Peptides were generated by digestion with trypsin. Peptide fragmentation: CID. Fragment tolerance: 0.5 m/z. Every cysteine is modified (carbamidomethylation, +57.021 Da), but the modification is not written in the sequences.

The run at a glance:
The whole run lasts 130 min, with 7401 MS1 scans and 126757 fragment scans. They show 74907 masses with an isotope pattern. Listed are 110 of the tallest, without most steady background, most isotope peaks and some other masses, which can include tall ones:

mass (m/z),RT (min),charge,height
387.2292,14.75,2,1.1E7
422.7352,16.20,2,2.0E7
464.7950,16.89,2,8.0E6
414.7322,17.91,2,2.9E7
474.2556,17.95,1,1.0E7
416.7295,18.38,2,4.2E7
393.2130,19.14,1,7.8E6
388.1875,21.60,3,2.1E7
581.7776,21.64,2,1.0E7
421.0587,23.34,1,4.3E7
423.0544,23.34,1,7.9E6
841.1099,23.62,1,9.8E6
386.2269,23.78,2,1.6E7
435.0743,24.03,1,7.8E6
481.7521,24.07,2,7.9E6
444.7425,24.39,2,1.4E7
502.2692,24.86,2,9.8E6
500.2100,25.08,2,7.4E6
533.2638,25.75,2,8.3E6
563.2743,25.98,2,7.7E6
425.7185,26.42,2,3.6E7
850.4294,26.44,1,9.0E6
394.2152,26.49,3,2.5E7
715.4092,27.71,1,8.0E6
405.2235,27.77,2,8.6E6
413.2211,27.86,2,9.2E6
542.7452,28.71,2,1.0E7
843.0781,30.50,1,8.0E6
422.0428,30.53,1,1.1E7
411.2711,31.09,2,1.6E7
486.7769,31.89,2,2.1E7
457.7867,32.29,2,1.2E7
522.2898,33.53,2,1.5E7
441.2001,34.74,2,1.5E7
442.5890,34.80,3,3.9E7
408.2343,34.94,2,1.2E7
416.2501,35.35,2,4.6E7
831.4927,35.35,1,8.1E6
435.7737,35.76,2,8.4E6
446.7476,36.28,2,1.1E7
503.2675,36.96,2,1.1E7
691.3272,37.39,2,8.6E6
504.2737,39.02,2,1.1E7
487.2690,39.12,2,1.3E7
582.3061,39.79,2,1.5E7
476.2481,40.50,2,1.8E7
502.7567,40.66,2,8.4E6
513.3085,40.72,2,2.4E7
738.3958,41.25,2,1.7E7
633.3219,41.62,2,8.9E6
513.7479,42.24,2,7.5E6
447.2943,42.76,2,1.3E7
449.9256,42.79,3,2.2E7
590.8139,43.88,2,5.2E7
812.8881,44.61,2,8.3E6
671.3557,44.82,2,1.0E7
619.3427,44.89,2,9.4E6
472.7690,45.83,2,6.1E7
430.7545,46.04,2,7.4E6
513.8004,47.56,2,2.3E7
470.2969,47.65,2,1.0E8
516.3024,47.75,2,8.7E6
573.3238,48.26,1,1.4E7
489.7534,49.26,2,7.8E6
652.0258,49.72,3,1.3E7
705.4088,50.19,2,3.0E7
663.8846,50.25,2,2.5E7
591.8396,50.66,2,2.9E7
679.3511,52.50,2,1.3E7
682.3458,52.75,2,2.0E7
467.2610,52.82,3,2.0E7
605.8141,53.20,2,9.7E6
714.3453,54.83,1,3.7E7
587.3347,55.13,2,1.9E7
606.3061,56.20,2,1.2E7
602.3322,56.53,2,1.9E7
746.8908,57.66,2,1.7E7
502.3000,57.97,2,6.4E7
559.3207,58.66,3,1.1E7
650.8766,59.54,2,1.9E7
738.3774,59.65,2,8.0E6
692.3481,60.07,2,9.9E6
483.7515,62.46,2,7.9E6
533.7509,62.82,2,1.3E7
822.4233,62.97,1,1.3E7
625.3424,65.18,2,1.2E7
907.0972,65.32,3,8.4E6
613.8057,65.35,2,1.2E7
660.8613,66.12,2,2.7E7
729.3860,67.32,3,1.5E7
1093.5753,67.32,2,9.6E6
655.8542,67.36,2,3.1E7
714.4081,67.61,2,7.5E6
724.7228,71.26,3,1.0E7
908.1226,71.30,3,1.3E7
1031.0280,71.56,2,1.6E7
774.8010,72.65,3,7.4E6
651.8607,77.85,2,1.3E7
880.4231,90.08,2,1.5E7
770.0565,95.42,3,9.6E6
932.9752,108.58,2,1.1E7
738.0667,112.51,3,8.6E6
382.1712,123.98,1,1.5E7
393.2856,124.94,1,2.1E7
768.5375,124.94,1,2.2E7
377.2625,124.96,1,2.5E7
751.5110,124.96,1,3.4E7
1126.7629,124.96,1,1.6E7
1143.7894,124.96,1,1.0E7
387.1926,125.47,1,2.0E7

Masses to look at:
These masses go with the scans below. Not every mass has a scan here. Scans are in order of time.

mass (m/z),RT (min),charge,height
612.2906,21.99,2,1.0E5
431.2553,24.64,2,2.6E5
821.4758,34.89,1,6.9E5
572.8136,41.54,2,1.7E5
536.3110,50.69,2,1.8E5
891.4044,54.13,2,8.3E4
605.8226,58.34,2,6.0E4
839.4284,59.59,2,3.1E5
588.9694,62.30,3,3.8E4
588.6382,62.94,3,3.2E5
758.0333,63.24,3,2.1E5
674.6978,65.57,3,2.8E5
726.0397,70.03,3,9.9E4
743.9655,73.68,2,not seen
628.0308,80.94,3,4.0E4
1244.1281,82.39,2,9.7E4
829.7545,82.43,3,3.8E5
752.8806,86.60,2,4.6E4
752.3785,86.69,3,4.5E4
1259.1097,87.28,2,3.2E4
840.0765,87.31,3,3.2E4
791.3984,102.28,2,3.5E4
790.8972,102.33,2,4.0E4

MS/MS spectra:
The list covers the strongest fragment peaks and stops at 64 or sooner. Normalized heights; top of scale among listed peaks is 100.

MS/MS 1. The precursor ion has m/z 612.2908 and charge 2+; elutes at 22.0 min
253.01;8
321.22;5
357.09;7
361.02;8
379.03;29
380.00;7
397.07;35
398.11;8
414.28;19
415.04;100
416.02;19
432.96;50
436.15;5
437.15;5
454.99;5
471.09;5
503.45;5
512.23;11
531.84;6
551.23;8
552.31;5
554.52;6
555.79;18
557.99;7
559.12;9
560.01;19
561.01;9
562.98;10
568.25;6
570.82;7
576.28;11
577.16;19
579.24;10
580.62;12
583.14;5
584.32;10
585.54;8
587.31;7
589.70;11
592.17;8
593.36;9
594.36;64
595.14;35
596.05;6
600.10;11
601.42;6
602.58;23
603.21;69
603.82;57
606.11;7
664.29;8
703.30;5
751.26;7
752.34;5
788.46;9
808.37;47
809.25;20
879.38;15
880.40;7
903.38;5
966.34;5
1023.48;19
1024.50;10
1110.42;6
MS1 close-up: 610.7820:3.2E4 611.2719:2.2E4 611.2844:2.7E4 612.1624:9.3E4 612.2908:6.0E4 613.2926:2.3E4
Best candidate: LSGSAGSIDDSSK (prob. 0.99)
Peaks accounted for:
m/z 321.22: y3
m/z 436.15: y4
m/z 551.23: y5
m/z 664.29: y6
m/z 751.26: y7
m/z 808.37: y8
m/z 879.38: y9
m/z 966.34: y10
m/z 1023.48: y11
m/z 512.23: y11^2
m/z 1110.42: y12
m/z 555.79: y12^2
m/z 788.46: b9
m/z 903.38: b10
m/z 603.21: precursor-H2O^2
m/z 809.25: y8 iso1
m/z 880.40: y9 iso1
m/z 1024.50: y11 iso1

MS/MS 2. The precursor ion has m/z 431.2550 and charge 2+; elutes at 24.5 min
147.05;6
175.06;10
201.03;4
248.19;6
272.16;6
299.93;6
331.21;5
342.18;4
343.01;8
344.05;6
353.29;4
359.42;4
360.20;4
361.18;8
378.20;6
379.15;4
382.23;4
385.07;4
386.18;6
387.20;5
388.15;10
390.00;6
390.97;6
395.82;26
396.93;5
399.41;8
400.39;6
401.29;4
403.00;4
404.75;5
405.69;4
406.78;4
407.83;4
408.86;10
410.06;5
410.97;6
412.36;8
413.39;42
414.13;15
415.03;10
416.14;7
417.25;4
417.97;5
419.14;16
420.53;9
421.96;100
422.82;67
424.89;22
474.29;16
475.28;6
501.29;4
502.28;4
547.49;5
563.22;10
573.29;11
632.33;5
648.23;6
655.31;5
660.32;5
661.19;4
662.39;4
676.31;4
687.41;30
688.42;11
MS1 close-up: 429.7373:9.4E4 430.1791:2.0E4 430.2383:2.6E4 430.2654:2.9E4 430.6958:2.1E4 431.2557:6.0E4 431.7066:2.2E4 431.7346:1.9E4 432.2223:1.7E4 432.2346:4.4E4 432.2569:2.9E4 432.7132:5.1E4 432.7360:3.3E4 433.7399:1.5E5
Best candidate: SSNVLLTK (prob. 0.98)
Peaks accounted for:
m/z 248.19: y2
m/z 361.18: y3
m/z 474.29: y4
m/z 573.29: y5
m/z 687.41: y6
m/z 175.06: b2
m/z 388.15: b4
m/z 501.29: b5
m/z 421.96: precursor-H2O^2
m/z 475.28: y4 iso1
m/z 688.42: y6 iso1

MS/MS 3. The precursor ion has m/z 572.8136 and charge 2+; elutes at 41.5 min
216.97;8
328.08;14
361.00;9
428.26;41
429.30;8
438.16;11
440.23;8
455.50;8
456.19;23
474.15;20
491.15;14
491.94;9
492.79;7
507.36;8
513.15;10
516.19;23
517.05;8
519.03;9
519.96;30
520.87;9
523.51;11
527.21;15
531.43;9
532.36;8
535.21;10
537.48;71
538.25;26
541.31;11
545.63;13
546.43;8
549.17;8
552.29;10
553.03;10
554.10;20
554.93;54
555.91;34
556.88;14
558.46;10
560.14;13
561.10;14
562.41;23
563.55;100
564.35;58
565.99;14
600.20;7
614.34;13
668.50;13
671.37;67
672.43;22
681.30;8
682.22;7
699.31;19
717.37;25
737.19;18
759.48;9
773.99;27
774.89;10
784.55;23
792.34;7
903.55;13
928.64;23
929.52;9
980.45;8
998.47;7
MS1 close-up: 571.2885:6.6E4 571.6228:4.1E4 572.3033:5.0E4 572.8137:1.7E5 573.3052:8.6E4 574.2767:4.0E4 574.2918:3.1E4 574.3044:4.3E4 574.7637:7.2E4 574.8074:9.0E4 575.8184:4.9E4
Best candidate: SEGSLGSVPALK (prob. 0.99)
Peaks accounted for:
m/z 428.26: y4
m/z 527.21: y5
m/z 614.34: y6
m/z 671.37: y7
m/z 784.55: y8
m/z 928.64: y10
m/z 216.97: b2
m/z 361.00: b4
m/z 474.15: b5
m/z 717.37: b8
m/z 998.47: b11
m/z 456.19: b5-H2O
m/z 513.15: b6-H2O
m/z 600.20: b7-H2O
m/z 699.31: b8-H2O
m/z 980.45: b11-H2O
m/z 563.55: precursor-H2O^2
m/z 429.30: y4 iso1
m/z 672.43: y7 iso1
m/z 929.52: y10 iso1

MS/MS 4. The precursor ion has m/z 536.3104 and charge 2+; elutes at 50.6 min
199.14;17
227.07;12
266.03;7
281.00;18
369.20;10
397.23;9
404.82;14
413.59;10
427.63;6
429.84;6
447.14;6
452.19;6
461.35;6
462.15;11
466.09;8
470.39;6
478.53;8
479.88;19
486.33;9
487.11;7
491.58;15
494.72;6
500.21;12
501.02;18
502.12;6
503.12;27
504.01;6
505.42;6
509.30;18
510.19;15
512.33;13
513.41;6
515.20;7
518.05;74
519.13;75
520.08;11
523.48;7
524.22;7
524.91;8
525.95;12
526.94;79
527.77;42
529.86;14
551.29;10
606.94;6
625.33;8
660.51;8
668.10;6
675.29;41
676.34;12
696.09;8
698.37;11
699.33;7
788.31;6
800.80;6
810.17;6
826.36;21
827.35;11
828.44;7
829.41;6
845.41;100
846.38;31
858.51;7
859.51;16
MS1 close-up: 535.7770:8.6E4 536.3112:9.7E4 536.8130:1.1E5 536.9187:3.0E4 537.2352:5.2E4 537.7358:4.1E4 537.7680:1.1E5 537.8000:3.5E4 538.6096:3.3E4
Best candidate: IIGIDLNASR (prob. 0.99)
Peaks accounted for:
m/z 447.14: y4
m/z 675.29: y6
m/z 788.31: y7
m/z 845.41: y8
m/z 479.88: y9^2
m/z 227.07: b2
m/z 397.23: b4
m/z 512.33: b5
m/z 625.33: b6
m/z 266.03: b3-H2O
m/z 199.14: a2
m/z 369.20: a4
m/z 526.94: precursor-H2O^2
m/z 513.41: b5 iso1
m/z 676.34: y6 iso1
m/z 846.38: y8 iso1

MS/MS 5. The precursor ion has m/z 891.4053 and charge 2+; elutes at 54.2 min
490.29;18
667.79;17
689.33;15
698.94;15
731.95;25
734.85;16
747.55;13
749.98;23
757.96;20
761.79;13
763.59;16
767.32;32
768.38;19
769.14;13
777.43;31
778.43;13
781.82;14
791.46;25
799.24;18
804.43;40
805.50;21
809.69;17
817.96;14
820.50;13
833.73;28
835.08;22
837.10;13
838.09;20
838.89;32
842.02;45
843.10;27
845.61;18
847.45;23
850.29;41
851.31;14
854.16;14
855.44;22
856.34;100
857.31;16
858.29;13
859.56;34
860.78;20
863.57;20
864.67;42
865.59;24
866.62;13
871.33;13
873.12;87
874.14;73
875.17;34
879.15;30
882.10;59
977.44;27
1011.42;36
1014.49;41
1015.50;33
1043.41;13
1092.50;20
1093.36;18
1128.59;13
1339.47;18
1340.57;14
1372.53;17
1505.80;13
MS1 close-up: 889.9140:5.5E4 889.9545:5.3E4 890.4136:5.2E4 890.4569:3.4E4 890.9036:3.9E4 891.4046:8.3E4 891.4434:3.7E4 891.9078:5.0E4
Best candidate: VVNECSDAETWLTEK at M+1 (prob. 0.99)
Peaks accounted for:
m/z 490.29: y4
m/z 777.43: y6
m/z 977.44: y8
m/z 1092.50: y9
m/z 1339.47: y11
m/z 734.85: y12^2
m/z 689.33: b6
m/z 804.43: b7
m/z 1505.80: b13
m/z 882.10: precursor-H2O^2
m/z 778.43: y6 iso1
m/z 805.50: b7 iso1
m/z 1340.57: y11 iso1

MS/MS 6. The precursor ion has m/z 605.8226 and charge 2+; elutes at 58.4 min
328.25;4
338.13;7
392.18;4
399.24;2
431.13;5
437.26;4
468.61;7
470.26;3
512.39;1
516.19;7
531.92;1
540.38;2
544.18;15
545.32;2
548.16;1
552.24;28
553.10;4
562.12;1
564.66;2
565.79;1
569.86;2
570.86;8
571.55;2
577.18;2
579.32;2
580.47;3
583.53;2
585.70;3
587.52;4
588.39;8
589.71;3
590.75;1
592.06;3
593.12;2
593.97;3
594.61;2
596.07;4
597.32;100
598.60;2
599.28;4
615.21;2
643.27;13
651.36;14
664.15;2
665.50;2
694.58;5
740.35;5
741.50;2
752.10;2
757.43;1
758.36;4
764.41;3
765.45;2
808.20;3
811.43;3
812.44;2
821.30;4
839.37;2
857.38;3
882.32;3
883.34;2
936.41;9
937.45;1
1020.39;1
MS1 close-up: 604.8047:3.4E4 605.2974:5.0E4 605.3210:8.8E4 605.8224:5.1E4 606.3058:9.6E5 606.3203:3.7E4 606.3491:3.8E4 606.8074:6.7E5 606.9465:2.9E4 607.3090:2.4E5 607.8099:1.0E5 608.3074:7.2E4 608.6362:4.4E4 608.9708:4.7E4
Best candidate: IEEPAAEAAPVL at M+1 (prob. 0.90)
Peaks accounted for:
m/z 328.25: y3
m/z 399.24: y4
m/z 470.26: y5
m/z 599.28: y6
m/z 540.38: b5
m/z 740.35: b7
m/z 811.43: b8
m/z 882.32: b9
m/z 812.44: b8 iso1

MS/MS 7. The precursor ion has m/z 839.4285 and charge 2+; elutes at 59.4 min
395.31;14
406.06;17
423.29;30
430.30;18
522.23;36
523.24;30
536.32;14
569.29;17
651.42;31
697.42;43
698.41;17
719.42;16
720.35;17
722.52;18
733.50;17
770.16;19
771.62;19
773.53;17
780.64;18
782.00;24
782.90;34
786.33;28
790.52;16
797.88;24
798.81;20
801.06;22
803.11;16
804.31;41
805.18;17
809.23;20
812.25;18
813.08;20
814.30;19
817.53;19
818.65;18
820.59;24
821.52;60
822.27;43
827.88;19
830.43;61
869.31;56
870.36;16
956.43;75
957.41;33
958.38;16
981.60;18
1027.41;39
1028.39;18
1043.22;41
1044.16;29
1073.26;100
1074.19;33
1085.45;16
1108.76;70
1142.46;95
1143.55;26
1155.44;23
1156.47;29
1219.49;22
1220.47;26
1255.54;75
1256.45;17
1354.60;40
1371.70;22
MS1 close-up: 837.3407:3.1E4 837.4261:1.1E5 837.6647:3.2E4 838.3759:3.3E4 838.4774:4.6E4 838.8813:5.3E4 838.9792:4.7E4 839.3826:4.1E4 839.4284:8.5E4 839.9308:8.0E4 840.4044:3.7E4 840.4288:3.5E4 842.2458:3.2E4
Best candidate: LPIVIDASGDGAYVCK (prob. 0.99)
Peaks accounted for:
m/z 406.06: y3
m/z 569.29: y4
m/z 697.42: y6
m/z 812.25: y7
m/z 869.31: y8
m/z 956.43: y9
m/z 1027.41: y10
m/z 1142.46: y11
m/z 1255.54: y12
m/z 1354.60: y13
m/z 782.90: y15^2
m/z 423.29: b4
m/z 536.32: b5
m/z 651.42: b6
m/z 722.52: b7
m/z 981.60: b10
m/z 1371.70: b14
m/z 395.31: a4
m/z 830.43: precursor-H2O^2
m/z 698.41: y6 iso1
m/z 870.36: y8 iso1
m/z 957.41: y9 iso1
m/z 1028.39: y10 iso1
m/z 1143.55: y11 iso1
m/z 1256.45: y12 iso1

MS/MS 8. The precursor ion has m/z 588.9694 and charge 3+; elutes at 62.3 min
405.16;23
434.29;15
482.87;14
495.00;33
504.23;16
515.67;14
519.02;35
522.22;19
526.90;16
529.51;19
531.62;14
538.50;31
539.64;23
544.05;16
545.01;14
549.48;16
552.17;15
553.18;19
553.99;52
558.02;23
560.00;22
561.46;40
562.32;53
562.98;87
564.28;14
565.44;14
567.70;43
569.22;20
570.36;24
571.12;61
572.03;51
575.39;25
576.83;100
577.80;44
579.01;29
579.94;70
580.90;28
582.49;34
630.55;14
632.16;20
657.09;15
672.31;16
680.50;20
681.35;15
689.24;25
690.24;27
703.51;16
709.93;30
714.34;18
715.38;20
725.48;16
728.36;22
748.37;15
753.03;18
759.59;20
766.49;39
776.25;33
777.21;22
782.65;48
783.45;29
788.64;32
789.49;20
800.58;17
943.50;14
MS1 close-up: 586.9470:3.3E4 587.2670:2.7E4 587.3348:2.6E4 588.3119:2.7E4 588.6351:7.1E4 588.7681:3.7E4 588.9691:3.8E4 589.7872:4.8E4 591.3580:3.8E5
Best candidate: STAGGQILFLSGQVDDR at M+1 (prob. 0.99)
Peaks accounted for:
m/z 405.16: y3
m/z 504.23: y4
m/z 689.24: y6
m/z 776.25: y7
m/z 519.02: y9^2
m/z 575.39: y10^2
m/z 753.03: y14^2
m/z 788.64: y15^2
m/z 728.36: b8
m/z 495.00: b10^2
m/z 538.50: b11^2
m/z 680.50: b14^2
m/z 632.16: y5 or y11^2

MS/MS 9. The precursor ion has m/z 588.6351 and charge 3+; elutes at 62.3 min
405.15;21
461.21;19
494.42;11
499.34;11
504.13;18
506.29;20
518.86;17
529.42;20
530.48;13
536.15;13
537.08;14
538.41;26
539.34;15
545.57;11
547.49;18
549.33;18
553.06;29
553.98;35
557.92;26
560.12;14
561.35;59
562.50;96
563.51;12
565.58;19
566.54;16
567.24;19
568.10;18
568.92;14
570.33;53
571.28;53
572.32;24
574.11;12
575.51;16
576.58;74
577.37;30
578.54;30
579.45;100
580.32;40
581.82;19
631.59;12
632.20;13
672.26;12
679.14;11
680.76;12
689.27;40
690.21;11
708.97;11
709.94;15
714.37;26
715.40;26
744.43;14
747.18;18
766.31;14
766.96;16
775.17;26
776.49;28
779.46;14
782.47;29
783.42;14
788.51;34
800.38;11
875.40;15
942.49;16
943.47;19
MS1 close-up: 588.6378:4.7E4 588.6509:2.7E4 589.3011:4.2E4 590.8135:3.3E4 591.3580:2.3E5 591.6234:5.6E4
Best candidate: STAGGQILFLSGQVDDR (prob. 0.99)
Peaks accounted for:
m/z 405.15: y3
m/z 504.13: y4
m/z 632.20: y5
m/z 689.27: y6
m/z 776.49: y7
m/z 518.86: y9^2
m/z 575.51: y10^2
m/z 788.51: y15^2
m/z 875.40: b9
m/z 538.41: b11^2
m/z 690.21: y6 iso1

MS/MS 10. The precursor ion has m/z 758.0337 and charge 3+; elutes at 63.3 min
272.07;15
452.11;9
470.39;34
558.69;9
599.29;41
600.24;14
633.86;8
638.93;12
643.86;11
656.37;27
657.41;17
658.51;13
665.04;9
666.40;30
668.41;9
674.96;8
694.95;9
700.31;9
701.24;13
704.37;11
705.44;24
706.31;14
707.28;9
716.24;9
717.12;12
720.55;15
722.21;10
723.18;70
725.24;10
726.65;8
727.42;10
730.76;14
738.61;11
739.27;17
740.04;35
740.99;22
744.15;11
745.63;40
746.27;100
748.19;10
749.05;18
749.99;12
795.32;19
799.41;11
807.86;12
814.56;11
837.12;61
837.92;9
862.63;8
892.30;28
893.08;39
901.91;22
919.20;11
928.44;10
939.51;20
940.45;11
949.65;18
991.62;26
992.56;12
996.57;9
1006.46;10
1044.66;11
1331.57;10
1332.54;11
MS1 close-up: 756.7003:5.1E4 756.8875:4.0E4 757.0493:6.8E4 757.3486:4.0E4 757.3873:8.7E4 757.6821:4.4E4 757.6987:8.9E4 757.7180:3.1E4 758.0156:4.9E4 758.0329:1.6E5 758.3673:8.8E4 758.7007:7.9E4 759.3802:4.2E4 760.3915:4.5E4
Best candidate: ELINPEVTVTMTENTPDDPR at M+1 (prob. 0.85)
Peaks accounted for:
m/z 272.07: y2
m/z 599.29: y5
m/z 700.31: y6
m/z 638.93: y11^2
m/z 739.27: y13^2
m/z 901.91: y16^2
m/z 470.39: b4
m/z 795.32: b7
m/z 665.04: b12^2
m/z 837.12: b15^2
m/z 720.55: b13-H2O^2
m/z 991.62: b18-H2O^2
m/z 600.24: y5 iso1

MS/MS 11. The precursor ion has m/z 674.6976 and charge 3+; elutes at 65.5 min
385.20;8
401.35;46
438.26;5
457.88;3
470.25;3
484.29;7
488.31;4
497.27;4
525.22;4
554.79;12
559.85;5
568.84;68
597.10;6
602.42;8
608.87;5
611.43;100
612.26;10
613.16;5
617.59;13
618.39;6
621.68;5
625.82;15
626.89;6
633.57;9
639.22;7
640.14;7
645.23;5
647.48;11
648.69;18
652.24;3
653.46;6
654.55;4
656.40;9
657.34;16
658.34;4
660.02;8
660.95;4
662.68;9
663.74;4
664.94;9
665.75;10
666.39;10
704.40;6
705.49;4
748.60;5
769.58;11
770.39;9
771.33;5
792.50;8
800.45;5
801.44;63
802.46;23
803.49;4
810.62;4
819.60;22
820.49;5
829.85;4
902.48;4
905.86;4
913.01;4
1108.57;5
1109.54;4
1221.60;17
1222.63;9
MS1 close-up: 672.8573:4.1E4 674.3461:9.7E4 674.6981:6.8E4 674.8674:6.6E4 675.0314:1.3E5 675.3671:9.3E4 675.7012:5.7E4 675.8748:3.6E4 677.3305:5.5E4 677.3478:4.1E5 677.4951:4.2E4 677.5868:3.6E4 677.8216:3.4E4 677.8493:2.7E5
Best candidate: GAHPYVPASLDLPGYVPLR (prob. 0.90)
Peaks accounted for:
m/z 385.20: y3
m/z 484.29: y4
m/z 647.48: y5
m/z 801.44: y7
m/z 401.35: y7^2
m/z 497.27: b10^2
m/z 1108.57: b11
m/z 554.79: b11^2
m/z 1221.60: b12
m/z 611.43: b12^2
m/z 660.02: b13^2
m/z 819.60: b16^2
m/z 602.42: b12-H2O^2
m/z 802.46: y7 iso1
m/z 1109.54: b11 iso1
m/z 1222.63: b12 iso1

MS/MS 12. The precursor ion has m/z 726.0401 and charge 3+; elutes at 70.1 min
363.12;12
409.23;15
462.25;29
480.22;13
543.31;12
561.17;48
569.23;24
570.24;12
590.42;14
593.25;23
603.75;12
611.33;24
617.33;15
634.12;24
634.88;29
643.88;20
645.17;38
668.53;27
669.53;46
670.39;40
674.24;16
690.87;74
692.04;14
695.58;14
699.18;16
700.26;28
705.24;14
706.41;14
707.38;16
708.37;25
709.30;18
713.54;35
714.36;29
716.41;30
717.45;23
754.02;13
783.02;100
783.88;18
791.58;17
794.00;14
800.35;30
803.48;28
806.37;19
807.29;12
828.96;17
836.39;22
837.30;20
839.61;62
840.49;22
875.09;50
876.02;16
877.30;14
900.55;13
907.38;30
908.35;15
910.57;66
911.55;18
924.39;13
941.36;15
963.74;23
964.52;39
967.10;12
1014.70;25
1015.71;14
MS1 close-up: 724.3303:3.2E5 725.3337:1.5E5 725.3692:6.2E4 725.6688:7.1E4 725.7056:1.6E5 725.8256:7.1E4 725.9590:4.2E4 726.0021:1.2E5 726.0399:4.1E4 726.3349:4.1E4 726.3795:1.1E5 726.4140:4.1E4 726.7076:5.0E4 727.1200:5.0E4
Best candidate: ELIAALLDPDAISDSGPANHR at M+1 (prob. 0.90)
Peaks accounted for:
m/z 783.02: y15^2
m/z 875.09: y17^2
m/z 910.57: y18^2
m/z 967.10: y19^2
m/z 645.17: y19^3
m/z 611.33: b6
m/z 791.58: b16^2
m/z 836.39: y8-NH3
m/z 409.23: b4-H2O or y3-NH3
m/z 480.22: y4-NH3 or b5-H2O
m/z 839.61: y16^2 or b8

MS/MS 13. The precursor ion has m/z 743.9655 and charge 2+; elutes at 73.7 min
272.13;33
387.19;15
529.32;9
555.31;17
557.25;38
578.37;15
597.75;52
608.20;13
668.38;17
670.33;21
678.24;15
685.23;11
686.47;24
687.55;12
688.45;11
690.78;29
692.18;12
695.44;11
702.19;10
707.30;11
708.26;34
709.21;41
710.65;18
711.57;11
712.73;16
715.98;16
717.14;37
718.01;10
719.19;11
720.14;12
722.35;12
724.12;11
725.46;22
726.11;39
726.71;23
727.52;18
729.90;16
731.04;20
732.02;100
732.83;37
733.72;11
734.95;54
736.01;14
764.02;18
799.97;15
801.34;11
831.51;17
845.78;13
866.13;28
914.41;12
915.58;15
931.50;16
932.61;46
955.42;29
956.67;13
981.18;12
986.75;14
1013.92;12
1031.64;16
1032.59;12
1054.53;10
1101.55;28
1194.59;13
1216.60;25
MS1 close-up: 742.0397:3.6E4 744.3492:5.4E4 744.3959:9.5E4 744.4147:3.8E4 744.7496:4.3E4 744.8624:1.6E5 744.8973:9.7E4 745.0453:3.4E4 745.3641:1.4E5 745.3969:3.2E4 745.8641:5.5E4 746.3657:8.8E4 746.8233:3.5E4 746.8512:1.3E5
Best candidate: LGATLVTYPLLVVK (prob. 0.90)
Peaks accounted for:
m/z 668.38: y6
m/z 831.51: y7
m/z 932.61: y8
m/z 1031.64: y9
m/z 555.31: b6
m/z 915.58: y8-NH3
m/z 734.95: precursor-H2O^2
m/z 1032.59: y9 iso1

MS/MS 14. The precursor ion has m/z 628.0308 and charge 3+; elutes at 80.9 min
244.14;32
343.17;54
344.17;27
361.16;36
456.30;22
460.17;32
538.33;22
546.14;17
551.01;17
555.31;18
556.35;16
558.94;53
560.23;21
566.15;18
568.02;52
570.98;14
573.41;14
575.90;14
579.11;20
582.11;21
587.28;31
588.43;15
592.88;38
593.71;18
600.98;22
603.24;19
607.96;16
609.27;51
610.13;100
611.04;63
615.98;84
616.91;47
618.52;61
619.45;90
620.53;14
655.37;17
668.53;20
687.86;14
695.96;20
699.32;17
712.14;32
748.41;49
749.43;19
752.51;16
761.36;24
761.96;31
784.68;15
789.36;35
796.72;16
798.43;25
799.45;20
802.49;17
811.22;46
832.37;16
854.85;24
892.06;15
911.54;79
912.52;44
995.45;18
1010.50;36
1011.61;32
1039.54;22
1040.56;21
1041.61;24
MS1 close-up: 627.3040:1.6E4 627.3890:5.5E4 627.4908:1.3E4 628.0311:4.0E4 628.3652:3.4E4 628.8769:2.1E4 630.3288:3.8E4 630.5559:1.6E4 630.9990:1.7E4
Best candidate: AHLLSLLPTFSELVVSR (prob. 0.90)
Peaks accounted for:
m/z 361.16: y3
m/z 460.17: y4
m/z 573.41: y5
m/z 789.36: y7
m/z 568.02: y10^2
m/z 748.41: b7
m/z 655.37: b12^2
m/z 712.14: b13^2
m/z 761.36: b14^2
m/z 811.22: b15^2
m/z 854.85: b16^2
m/z 555.31: y5-H2O
m/z 538.33: b10-H2O^2
m/z 752.51: b14-H2O^2
m/z 749.43: b7 iso1

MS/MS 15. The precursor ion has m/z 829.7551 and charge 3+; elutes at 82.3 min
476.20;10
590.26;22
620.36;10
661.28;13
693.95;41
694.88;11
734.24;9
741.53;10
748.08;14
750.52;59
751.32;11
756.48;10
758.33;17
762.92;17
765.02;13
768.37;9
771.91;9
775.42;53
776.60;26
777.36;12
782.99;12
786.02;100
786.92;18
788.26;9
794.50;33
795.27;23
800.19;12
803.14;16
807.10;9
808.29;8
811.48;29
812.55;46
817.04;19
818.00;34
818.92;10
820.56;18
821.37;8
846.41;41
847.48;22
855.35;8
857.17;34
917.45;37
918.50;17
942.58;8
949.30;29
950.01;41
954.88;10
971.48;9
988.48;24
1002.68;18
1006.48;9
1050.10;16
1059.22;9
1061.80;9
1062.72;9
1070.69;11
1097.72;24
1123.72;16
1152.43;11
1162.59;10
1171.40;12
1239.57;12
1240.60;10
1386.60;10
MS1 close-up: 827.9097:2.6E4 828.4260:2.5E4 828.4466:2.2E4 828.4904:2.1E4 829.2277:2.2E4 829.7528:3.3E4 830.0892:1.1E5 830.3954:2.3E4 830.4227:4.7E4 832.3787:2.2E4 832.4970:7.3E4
Best candidate: ALYGGTGNYASALFLAAANANSLEK (prob. 0.99)
Peaks accounted for:
m/z 476.20: y4
m/z 590.26: y5
m/z 661.28: y6
m/z 775.42: y7
m/z 846.41: y8
m/z 917.45: y9
m/z 988.48: y10
m/z 1070.69: y22^2
m/z 734.24: b8
m/z 1239.57: b13
m/z 1386.60: b14
m/z 693.95: b14^2
m/z 750.52: b15^2
m/z 786.02: b16^2
m/z 857.17: b18^2
m/z 1006.48: b21^2
m/z 1050.10: b22^2
m/z 1171.40: b24^2
m/z 758.33: y7-NH3
m/z 971.48: y10-NH3
m/z 741.53: b15-H2O^2
m/z 812.55: b17-H2O^2
m/z 1097.72: b23-H2O^2
m/z 620.36: b7 or b13^2
m/z 776.60: y7 iso1
m/z 847.48: y8 iso1
m/z 918.50: y9 iso1
m/z 1240.60: b13 iso1

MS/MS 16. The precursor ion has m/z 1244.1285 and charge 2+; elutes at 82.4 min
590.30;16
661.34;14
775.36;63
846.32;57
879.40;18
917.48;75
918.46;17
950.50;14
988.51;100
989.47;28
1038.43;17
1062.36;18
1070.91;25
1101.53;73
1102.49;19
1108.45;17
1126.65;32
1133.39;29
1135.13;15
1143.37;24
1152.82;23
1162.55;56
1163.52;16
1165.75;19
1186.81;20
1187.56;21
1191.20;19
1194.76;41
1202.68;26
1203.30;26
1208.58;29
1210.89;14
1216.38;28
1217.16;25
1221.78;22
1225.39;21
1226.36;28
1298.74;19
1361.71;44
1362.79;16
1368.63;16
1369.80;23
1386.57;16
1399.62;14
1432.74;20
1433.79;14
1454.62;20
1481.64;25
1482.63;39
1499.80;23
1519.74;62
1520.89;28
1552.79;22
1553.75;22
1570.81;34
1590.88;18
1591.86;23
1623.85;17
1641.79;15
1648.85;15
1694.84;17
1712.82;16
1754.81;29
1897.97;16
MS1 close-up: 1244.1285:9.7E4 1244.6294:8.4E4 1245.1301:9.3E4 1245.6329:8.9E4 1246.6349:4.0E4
Same neutral mass as scan 15, at another charge and at about the same time. The peaks in common include scan 15's b14, y5, y6, y7, y8, y9 and y10.
Best candidate: ALYGGTGNYASALFLAAANANSLEK (prob. 0.99)
Peaks accounted for:
m/z 590.30: y5
m/z 661.34: y6
m/z 775.36: y7
m/z 846.32: y8
m/z 917.48: y9
m/z 988.51: y10
m/z 1101.53: y11
m/z 1361.71: y13
m/z 1432.74: y14
m/z 1519.74: y15
m/z 1590.88: y16
m/z 1208.58: y24^2
m/z 1126.65: b12
m/z 1386.57: b14
m/z 1499.80: b15
m/z 1570.81: b16
m/z 1641.79: b17
m/z 1712.82: b18
m/z 1897.97: b20
m/z 879.40: b9-H2O
m/z 950.50: b10-H2O
m/z 1038.43: b11-NH3
m/z 1108.45: b12-H2O
m/z 1368.63: b14-H2O
m/z 1481.64: b15-H2O
m/z 1552.79: b16-H2O
m/z 1623.85: b17-H2O
m/z 1694.84: b18-H2O
m/z 918.46: y9 iso1
m/z 989.47: y10 iso1
m/z 1102.49: y11 iso1
m/z 1362.79: y13 iso1
m/z 1433.79: y14 iso1
m/z 1520.89: y15 iso1

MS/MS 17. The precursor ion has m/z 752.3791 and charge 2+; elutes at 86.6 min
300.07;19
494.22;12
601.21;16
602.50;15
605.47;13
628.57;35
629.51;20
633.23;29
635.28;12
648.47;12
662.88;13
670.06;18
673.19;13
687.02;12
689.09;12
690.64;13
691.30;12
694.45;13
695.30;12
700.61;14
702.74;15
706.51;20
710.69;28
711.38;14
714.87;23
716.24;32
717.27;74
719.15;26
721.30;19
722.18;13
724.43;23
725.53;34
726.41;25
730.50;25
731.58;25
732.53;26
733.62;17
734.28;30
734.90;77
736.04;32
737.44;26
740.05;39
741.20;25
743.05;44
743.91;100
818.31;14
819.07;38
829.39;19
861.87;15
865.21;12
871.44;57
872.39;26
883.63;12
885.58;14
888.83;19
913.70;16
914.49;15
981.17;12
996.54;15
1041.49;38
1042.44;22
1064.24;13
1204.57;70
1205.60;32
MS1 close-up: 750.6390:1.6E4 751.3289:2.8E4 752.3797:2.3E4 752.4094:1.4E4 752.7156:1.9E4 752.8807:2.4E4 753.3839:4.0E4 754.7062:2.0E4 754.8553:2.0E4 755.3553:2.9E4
Best candidate: WLYGIFDDFVTK (prob. 0.55)
Peaks accounted for:
m/z 494.22: y4
m/z 724.43: y6
m/z 871.44: y7
m/z 1041.49: y9
m/z 1204.57: y10
m/z 300.07: b2
m/z 633.23: b5
m/z 743.05: precursor-H2O^2
m/z 872.39: y7 iso1
m/z 1042.44: y9 iso1
m/z 1205.60: y10 iso1

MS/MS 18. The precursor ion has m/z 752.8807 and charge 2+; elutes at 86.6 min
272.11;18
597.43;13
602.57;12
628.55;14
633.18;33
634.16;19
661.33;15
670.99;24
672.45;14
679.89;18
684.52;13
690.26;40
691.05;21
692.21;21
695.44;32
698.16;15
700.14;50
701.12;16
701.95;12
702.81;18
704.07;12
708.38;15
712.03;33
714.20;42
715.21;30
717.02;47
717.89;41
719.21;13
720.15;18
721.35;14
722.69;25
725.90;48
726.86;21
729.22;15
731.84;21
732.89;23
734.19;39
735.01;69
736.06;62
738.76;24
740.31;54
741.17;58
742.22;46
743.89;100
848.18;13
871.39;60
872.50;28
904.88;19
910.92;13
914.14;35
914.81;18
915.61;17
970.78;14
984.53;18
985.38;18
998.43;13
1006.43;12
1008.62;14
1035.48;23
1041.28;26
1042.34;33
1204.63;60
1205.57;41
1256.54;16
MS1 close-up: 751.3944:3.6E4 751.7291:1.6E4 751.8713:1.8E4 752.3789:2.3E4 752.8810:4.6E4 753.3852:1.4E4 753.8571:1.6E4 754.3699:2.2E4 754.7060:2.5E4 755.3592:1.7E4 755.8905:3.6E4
Best candidate: WLYGIFDDFVTK at M+1 (prob. 0.60)
Peaks accounted for:
m/z 871.39: y7
m/z 984.53: y8
m/z 1041.28: y9
m/z 1204.63: y10
m/z 633.18: b5
m/z 1256.54: b10
m/z 272.11: a2
m/z 872.50: y7 iso1
m/z 1205.57: y10 iso1

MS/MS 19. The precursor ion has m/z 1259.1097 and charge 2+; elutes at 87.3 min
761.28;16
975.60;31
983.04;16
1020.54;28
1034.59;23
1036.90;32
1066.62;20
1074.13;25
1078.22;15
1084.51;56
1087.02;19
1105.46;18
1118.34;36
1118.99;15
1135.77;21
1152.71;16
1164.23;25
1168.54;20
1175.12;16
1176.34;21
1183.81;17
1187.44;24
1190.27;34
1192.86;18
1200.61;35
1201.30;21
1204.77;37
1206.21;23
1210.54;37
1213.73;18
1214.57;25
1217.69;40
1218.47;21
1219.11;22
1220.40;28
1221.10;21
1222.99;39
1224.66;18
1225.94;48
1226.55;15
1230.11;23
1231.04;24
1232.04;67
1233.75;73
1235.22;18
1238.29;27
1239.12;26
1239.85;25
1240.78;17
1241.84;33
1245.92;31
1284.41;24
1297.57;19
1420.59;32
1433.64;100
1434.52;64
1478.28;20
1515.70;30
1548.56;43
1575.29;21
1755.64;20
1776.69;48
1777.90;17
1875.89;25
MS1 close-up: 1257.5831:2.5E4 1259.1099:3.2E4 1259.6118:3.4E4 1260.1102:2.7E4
Best candidate: AGDLATLVDLDPGSGTTFDLGYYR (prob. 0.90)
Peaks accounted for:
m/z 1034.59: y8
m/z 1433.64: y13
m/z 1548.56: y14
m/z 1776.69: y16
m/z 1875.89: y17
m/z 1084.51: b11
m/z 1066.62: b11-H2O
m/z 1220.40: b13-H2O
m/z 1434.52: y13 iso1

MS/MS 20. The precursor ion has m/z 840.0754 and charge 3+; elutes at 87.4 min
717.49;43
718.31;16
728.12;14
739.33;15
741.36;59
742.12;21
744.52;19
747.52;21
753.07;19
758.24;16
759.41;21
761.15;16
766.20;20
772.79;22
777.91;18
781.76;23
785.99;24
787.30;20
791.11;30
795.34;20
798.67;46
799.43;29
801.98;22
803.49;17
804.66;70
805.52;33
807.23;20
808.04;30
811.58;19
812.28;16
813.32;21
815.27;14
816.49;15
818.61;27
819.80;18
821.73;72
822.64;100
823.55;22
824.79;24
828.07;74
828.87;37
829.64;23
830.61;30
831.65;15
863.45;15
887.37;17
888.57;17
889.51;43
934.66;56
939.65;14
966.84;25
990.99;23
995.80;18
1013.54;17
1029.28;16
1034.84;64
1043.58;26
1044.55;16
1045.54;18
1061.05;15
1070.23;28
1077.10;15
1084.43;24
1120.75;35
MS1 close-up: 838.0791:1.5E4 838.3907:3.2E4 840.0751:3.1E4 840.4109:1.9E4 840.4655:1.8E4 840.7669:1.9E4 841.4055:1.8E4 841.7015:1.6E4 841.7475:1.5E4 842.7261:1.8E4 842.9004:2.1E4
Best candidate: unidentified

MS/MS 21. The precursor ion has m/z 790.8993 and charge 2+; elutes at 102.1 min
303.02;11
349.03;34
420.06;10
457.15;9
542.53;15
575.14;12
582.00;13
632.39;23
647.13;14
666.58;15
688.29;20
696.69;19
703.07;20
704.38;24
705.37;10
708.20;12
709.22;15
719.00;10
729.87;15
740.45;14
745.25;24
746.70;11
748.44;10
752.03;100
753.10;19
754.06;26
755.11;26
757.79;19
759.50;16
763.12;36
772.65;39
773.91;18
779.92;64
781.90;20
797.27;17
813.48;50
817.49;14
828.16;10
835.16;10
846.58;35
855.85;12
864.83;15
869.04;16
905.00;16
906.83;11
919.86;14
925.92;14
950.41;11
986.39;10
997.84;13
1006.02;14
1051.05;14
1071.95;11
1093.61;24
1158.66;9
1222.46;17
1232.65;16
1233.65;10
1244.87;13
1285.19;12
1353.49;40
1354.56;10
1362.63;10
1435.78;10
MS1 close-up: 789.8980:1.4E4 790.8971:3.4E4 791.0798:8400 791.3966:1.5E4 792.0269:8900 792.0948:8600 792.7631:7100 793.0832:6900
Best candidate: NLMEEFLEILDSK (prob. 0.90)
Peaks accounted for:
m/z 349.03: y3
m/z 575.14: y5
m/z 704.38: y6
m/z 817.49: y7
m/z 1093.61: y9
m/z 1222.46: y10
m/z 1353.49: y11
m/z 1232.65: b10
m/z 781.90: precursor-H2O^2
m/z 705.37: y6 iso1
m/z 1233.65: b10 iso1
m/z 1354.56: y11 iso1

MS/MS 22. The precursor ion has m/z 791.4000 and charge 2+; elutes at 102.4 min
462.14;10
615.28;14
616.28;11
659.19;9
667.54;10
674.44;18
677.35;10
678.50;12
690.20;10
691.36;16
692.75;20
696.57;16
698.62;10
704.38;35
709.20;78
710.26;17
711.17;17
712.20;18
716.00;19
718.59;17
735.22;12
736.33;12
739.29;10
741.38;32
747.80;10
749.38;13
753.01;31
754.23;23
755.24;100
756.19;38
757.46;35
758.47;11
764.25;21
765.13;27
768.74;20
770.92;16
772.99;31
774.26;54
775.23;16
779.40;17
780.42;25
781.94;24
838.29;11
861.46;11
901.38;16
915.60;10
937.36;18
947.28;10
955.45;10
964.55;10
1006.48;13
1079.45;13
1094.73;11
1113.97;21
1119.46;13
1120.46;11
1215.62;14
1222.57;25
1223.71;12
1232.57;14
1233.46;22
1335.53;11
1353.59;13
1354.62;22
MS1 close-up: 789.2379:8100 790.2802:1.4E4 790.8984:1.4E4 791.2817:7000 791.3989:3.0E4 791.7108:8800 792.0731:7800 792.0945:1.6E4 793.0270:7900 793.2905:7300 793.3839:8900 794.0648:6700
Best candidate: NLMEEFLEILDSK at M+1 (prob. 0.90)
Peaks accounted for:
m/z 462.14: y4
m/z 704.38: y6
m/z 964.55: y8
m/z 1222.57: y10
m/z 1353.59: y11
m/z 677.35: y11^2
m/z 764.25: b6
m/z 1006.48: b8
m/z 1119.46: b9
m/z 1232.57: b10
m/z 1215.62: b10-NH3
m/z 781.94: precursor-H2O^2
m/z 1120.46: b9 iso1
m/z 1223.71: y10 iso1

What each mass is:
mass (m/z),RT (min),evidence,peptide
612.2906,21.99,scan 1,LSGSAGSIDDSSK
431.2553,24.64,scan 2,SSNVLLTK
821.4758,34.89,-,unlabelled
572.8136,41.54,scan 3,SEGSLGSVPALK
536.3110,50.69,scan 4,IIGIDLNASR
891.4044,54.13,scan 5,VVNECSDAETWLTEK at M+1
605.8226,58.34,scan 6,IEEPAAEAAPVL at M+1
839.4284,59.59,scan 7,LPIVIDASGDGAYVCK
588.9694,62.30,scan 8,STAGGQILFLSGQVDDR at M+1
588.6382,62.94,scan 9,STAGGQILFLSGQVDDR
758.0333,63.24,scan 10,ELINPEVTVTMTENTPDDPR at M+1
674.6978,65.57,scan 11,GAHPYVPASLDLPGYVPLR
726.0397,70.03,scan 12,ELIAALLDPDAISDSGPANHR at M+1
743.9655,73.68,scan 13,LGATLVTYPLLVVK
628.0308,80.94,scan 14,AHLLSLLPTFSELVVSR
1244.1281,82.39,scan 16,ALYGGTGNYASALFLAAANANSLEK
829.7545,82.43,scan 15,ALYGGTGNYASALFLAAANANSLEK
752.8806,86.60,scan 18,WLYGIFDDFVTK at M+1 (uncertain)
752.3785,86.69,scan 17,WLYGIFDDFVTK (uncertain)
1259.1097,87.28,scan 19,AGDLATLVDLDPGSGTTFDLGYYR
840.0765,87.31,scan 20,unlabelled
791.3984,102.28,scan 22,NLMEEFLEILDSK at M+1
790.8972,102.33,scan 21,NLMEEFLEILDSK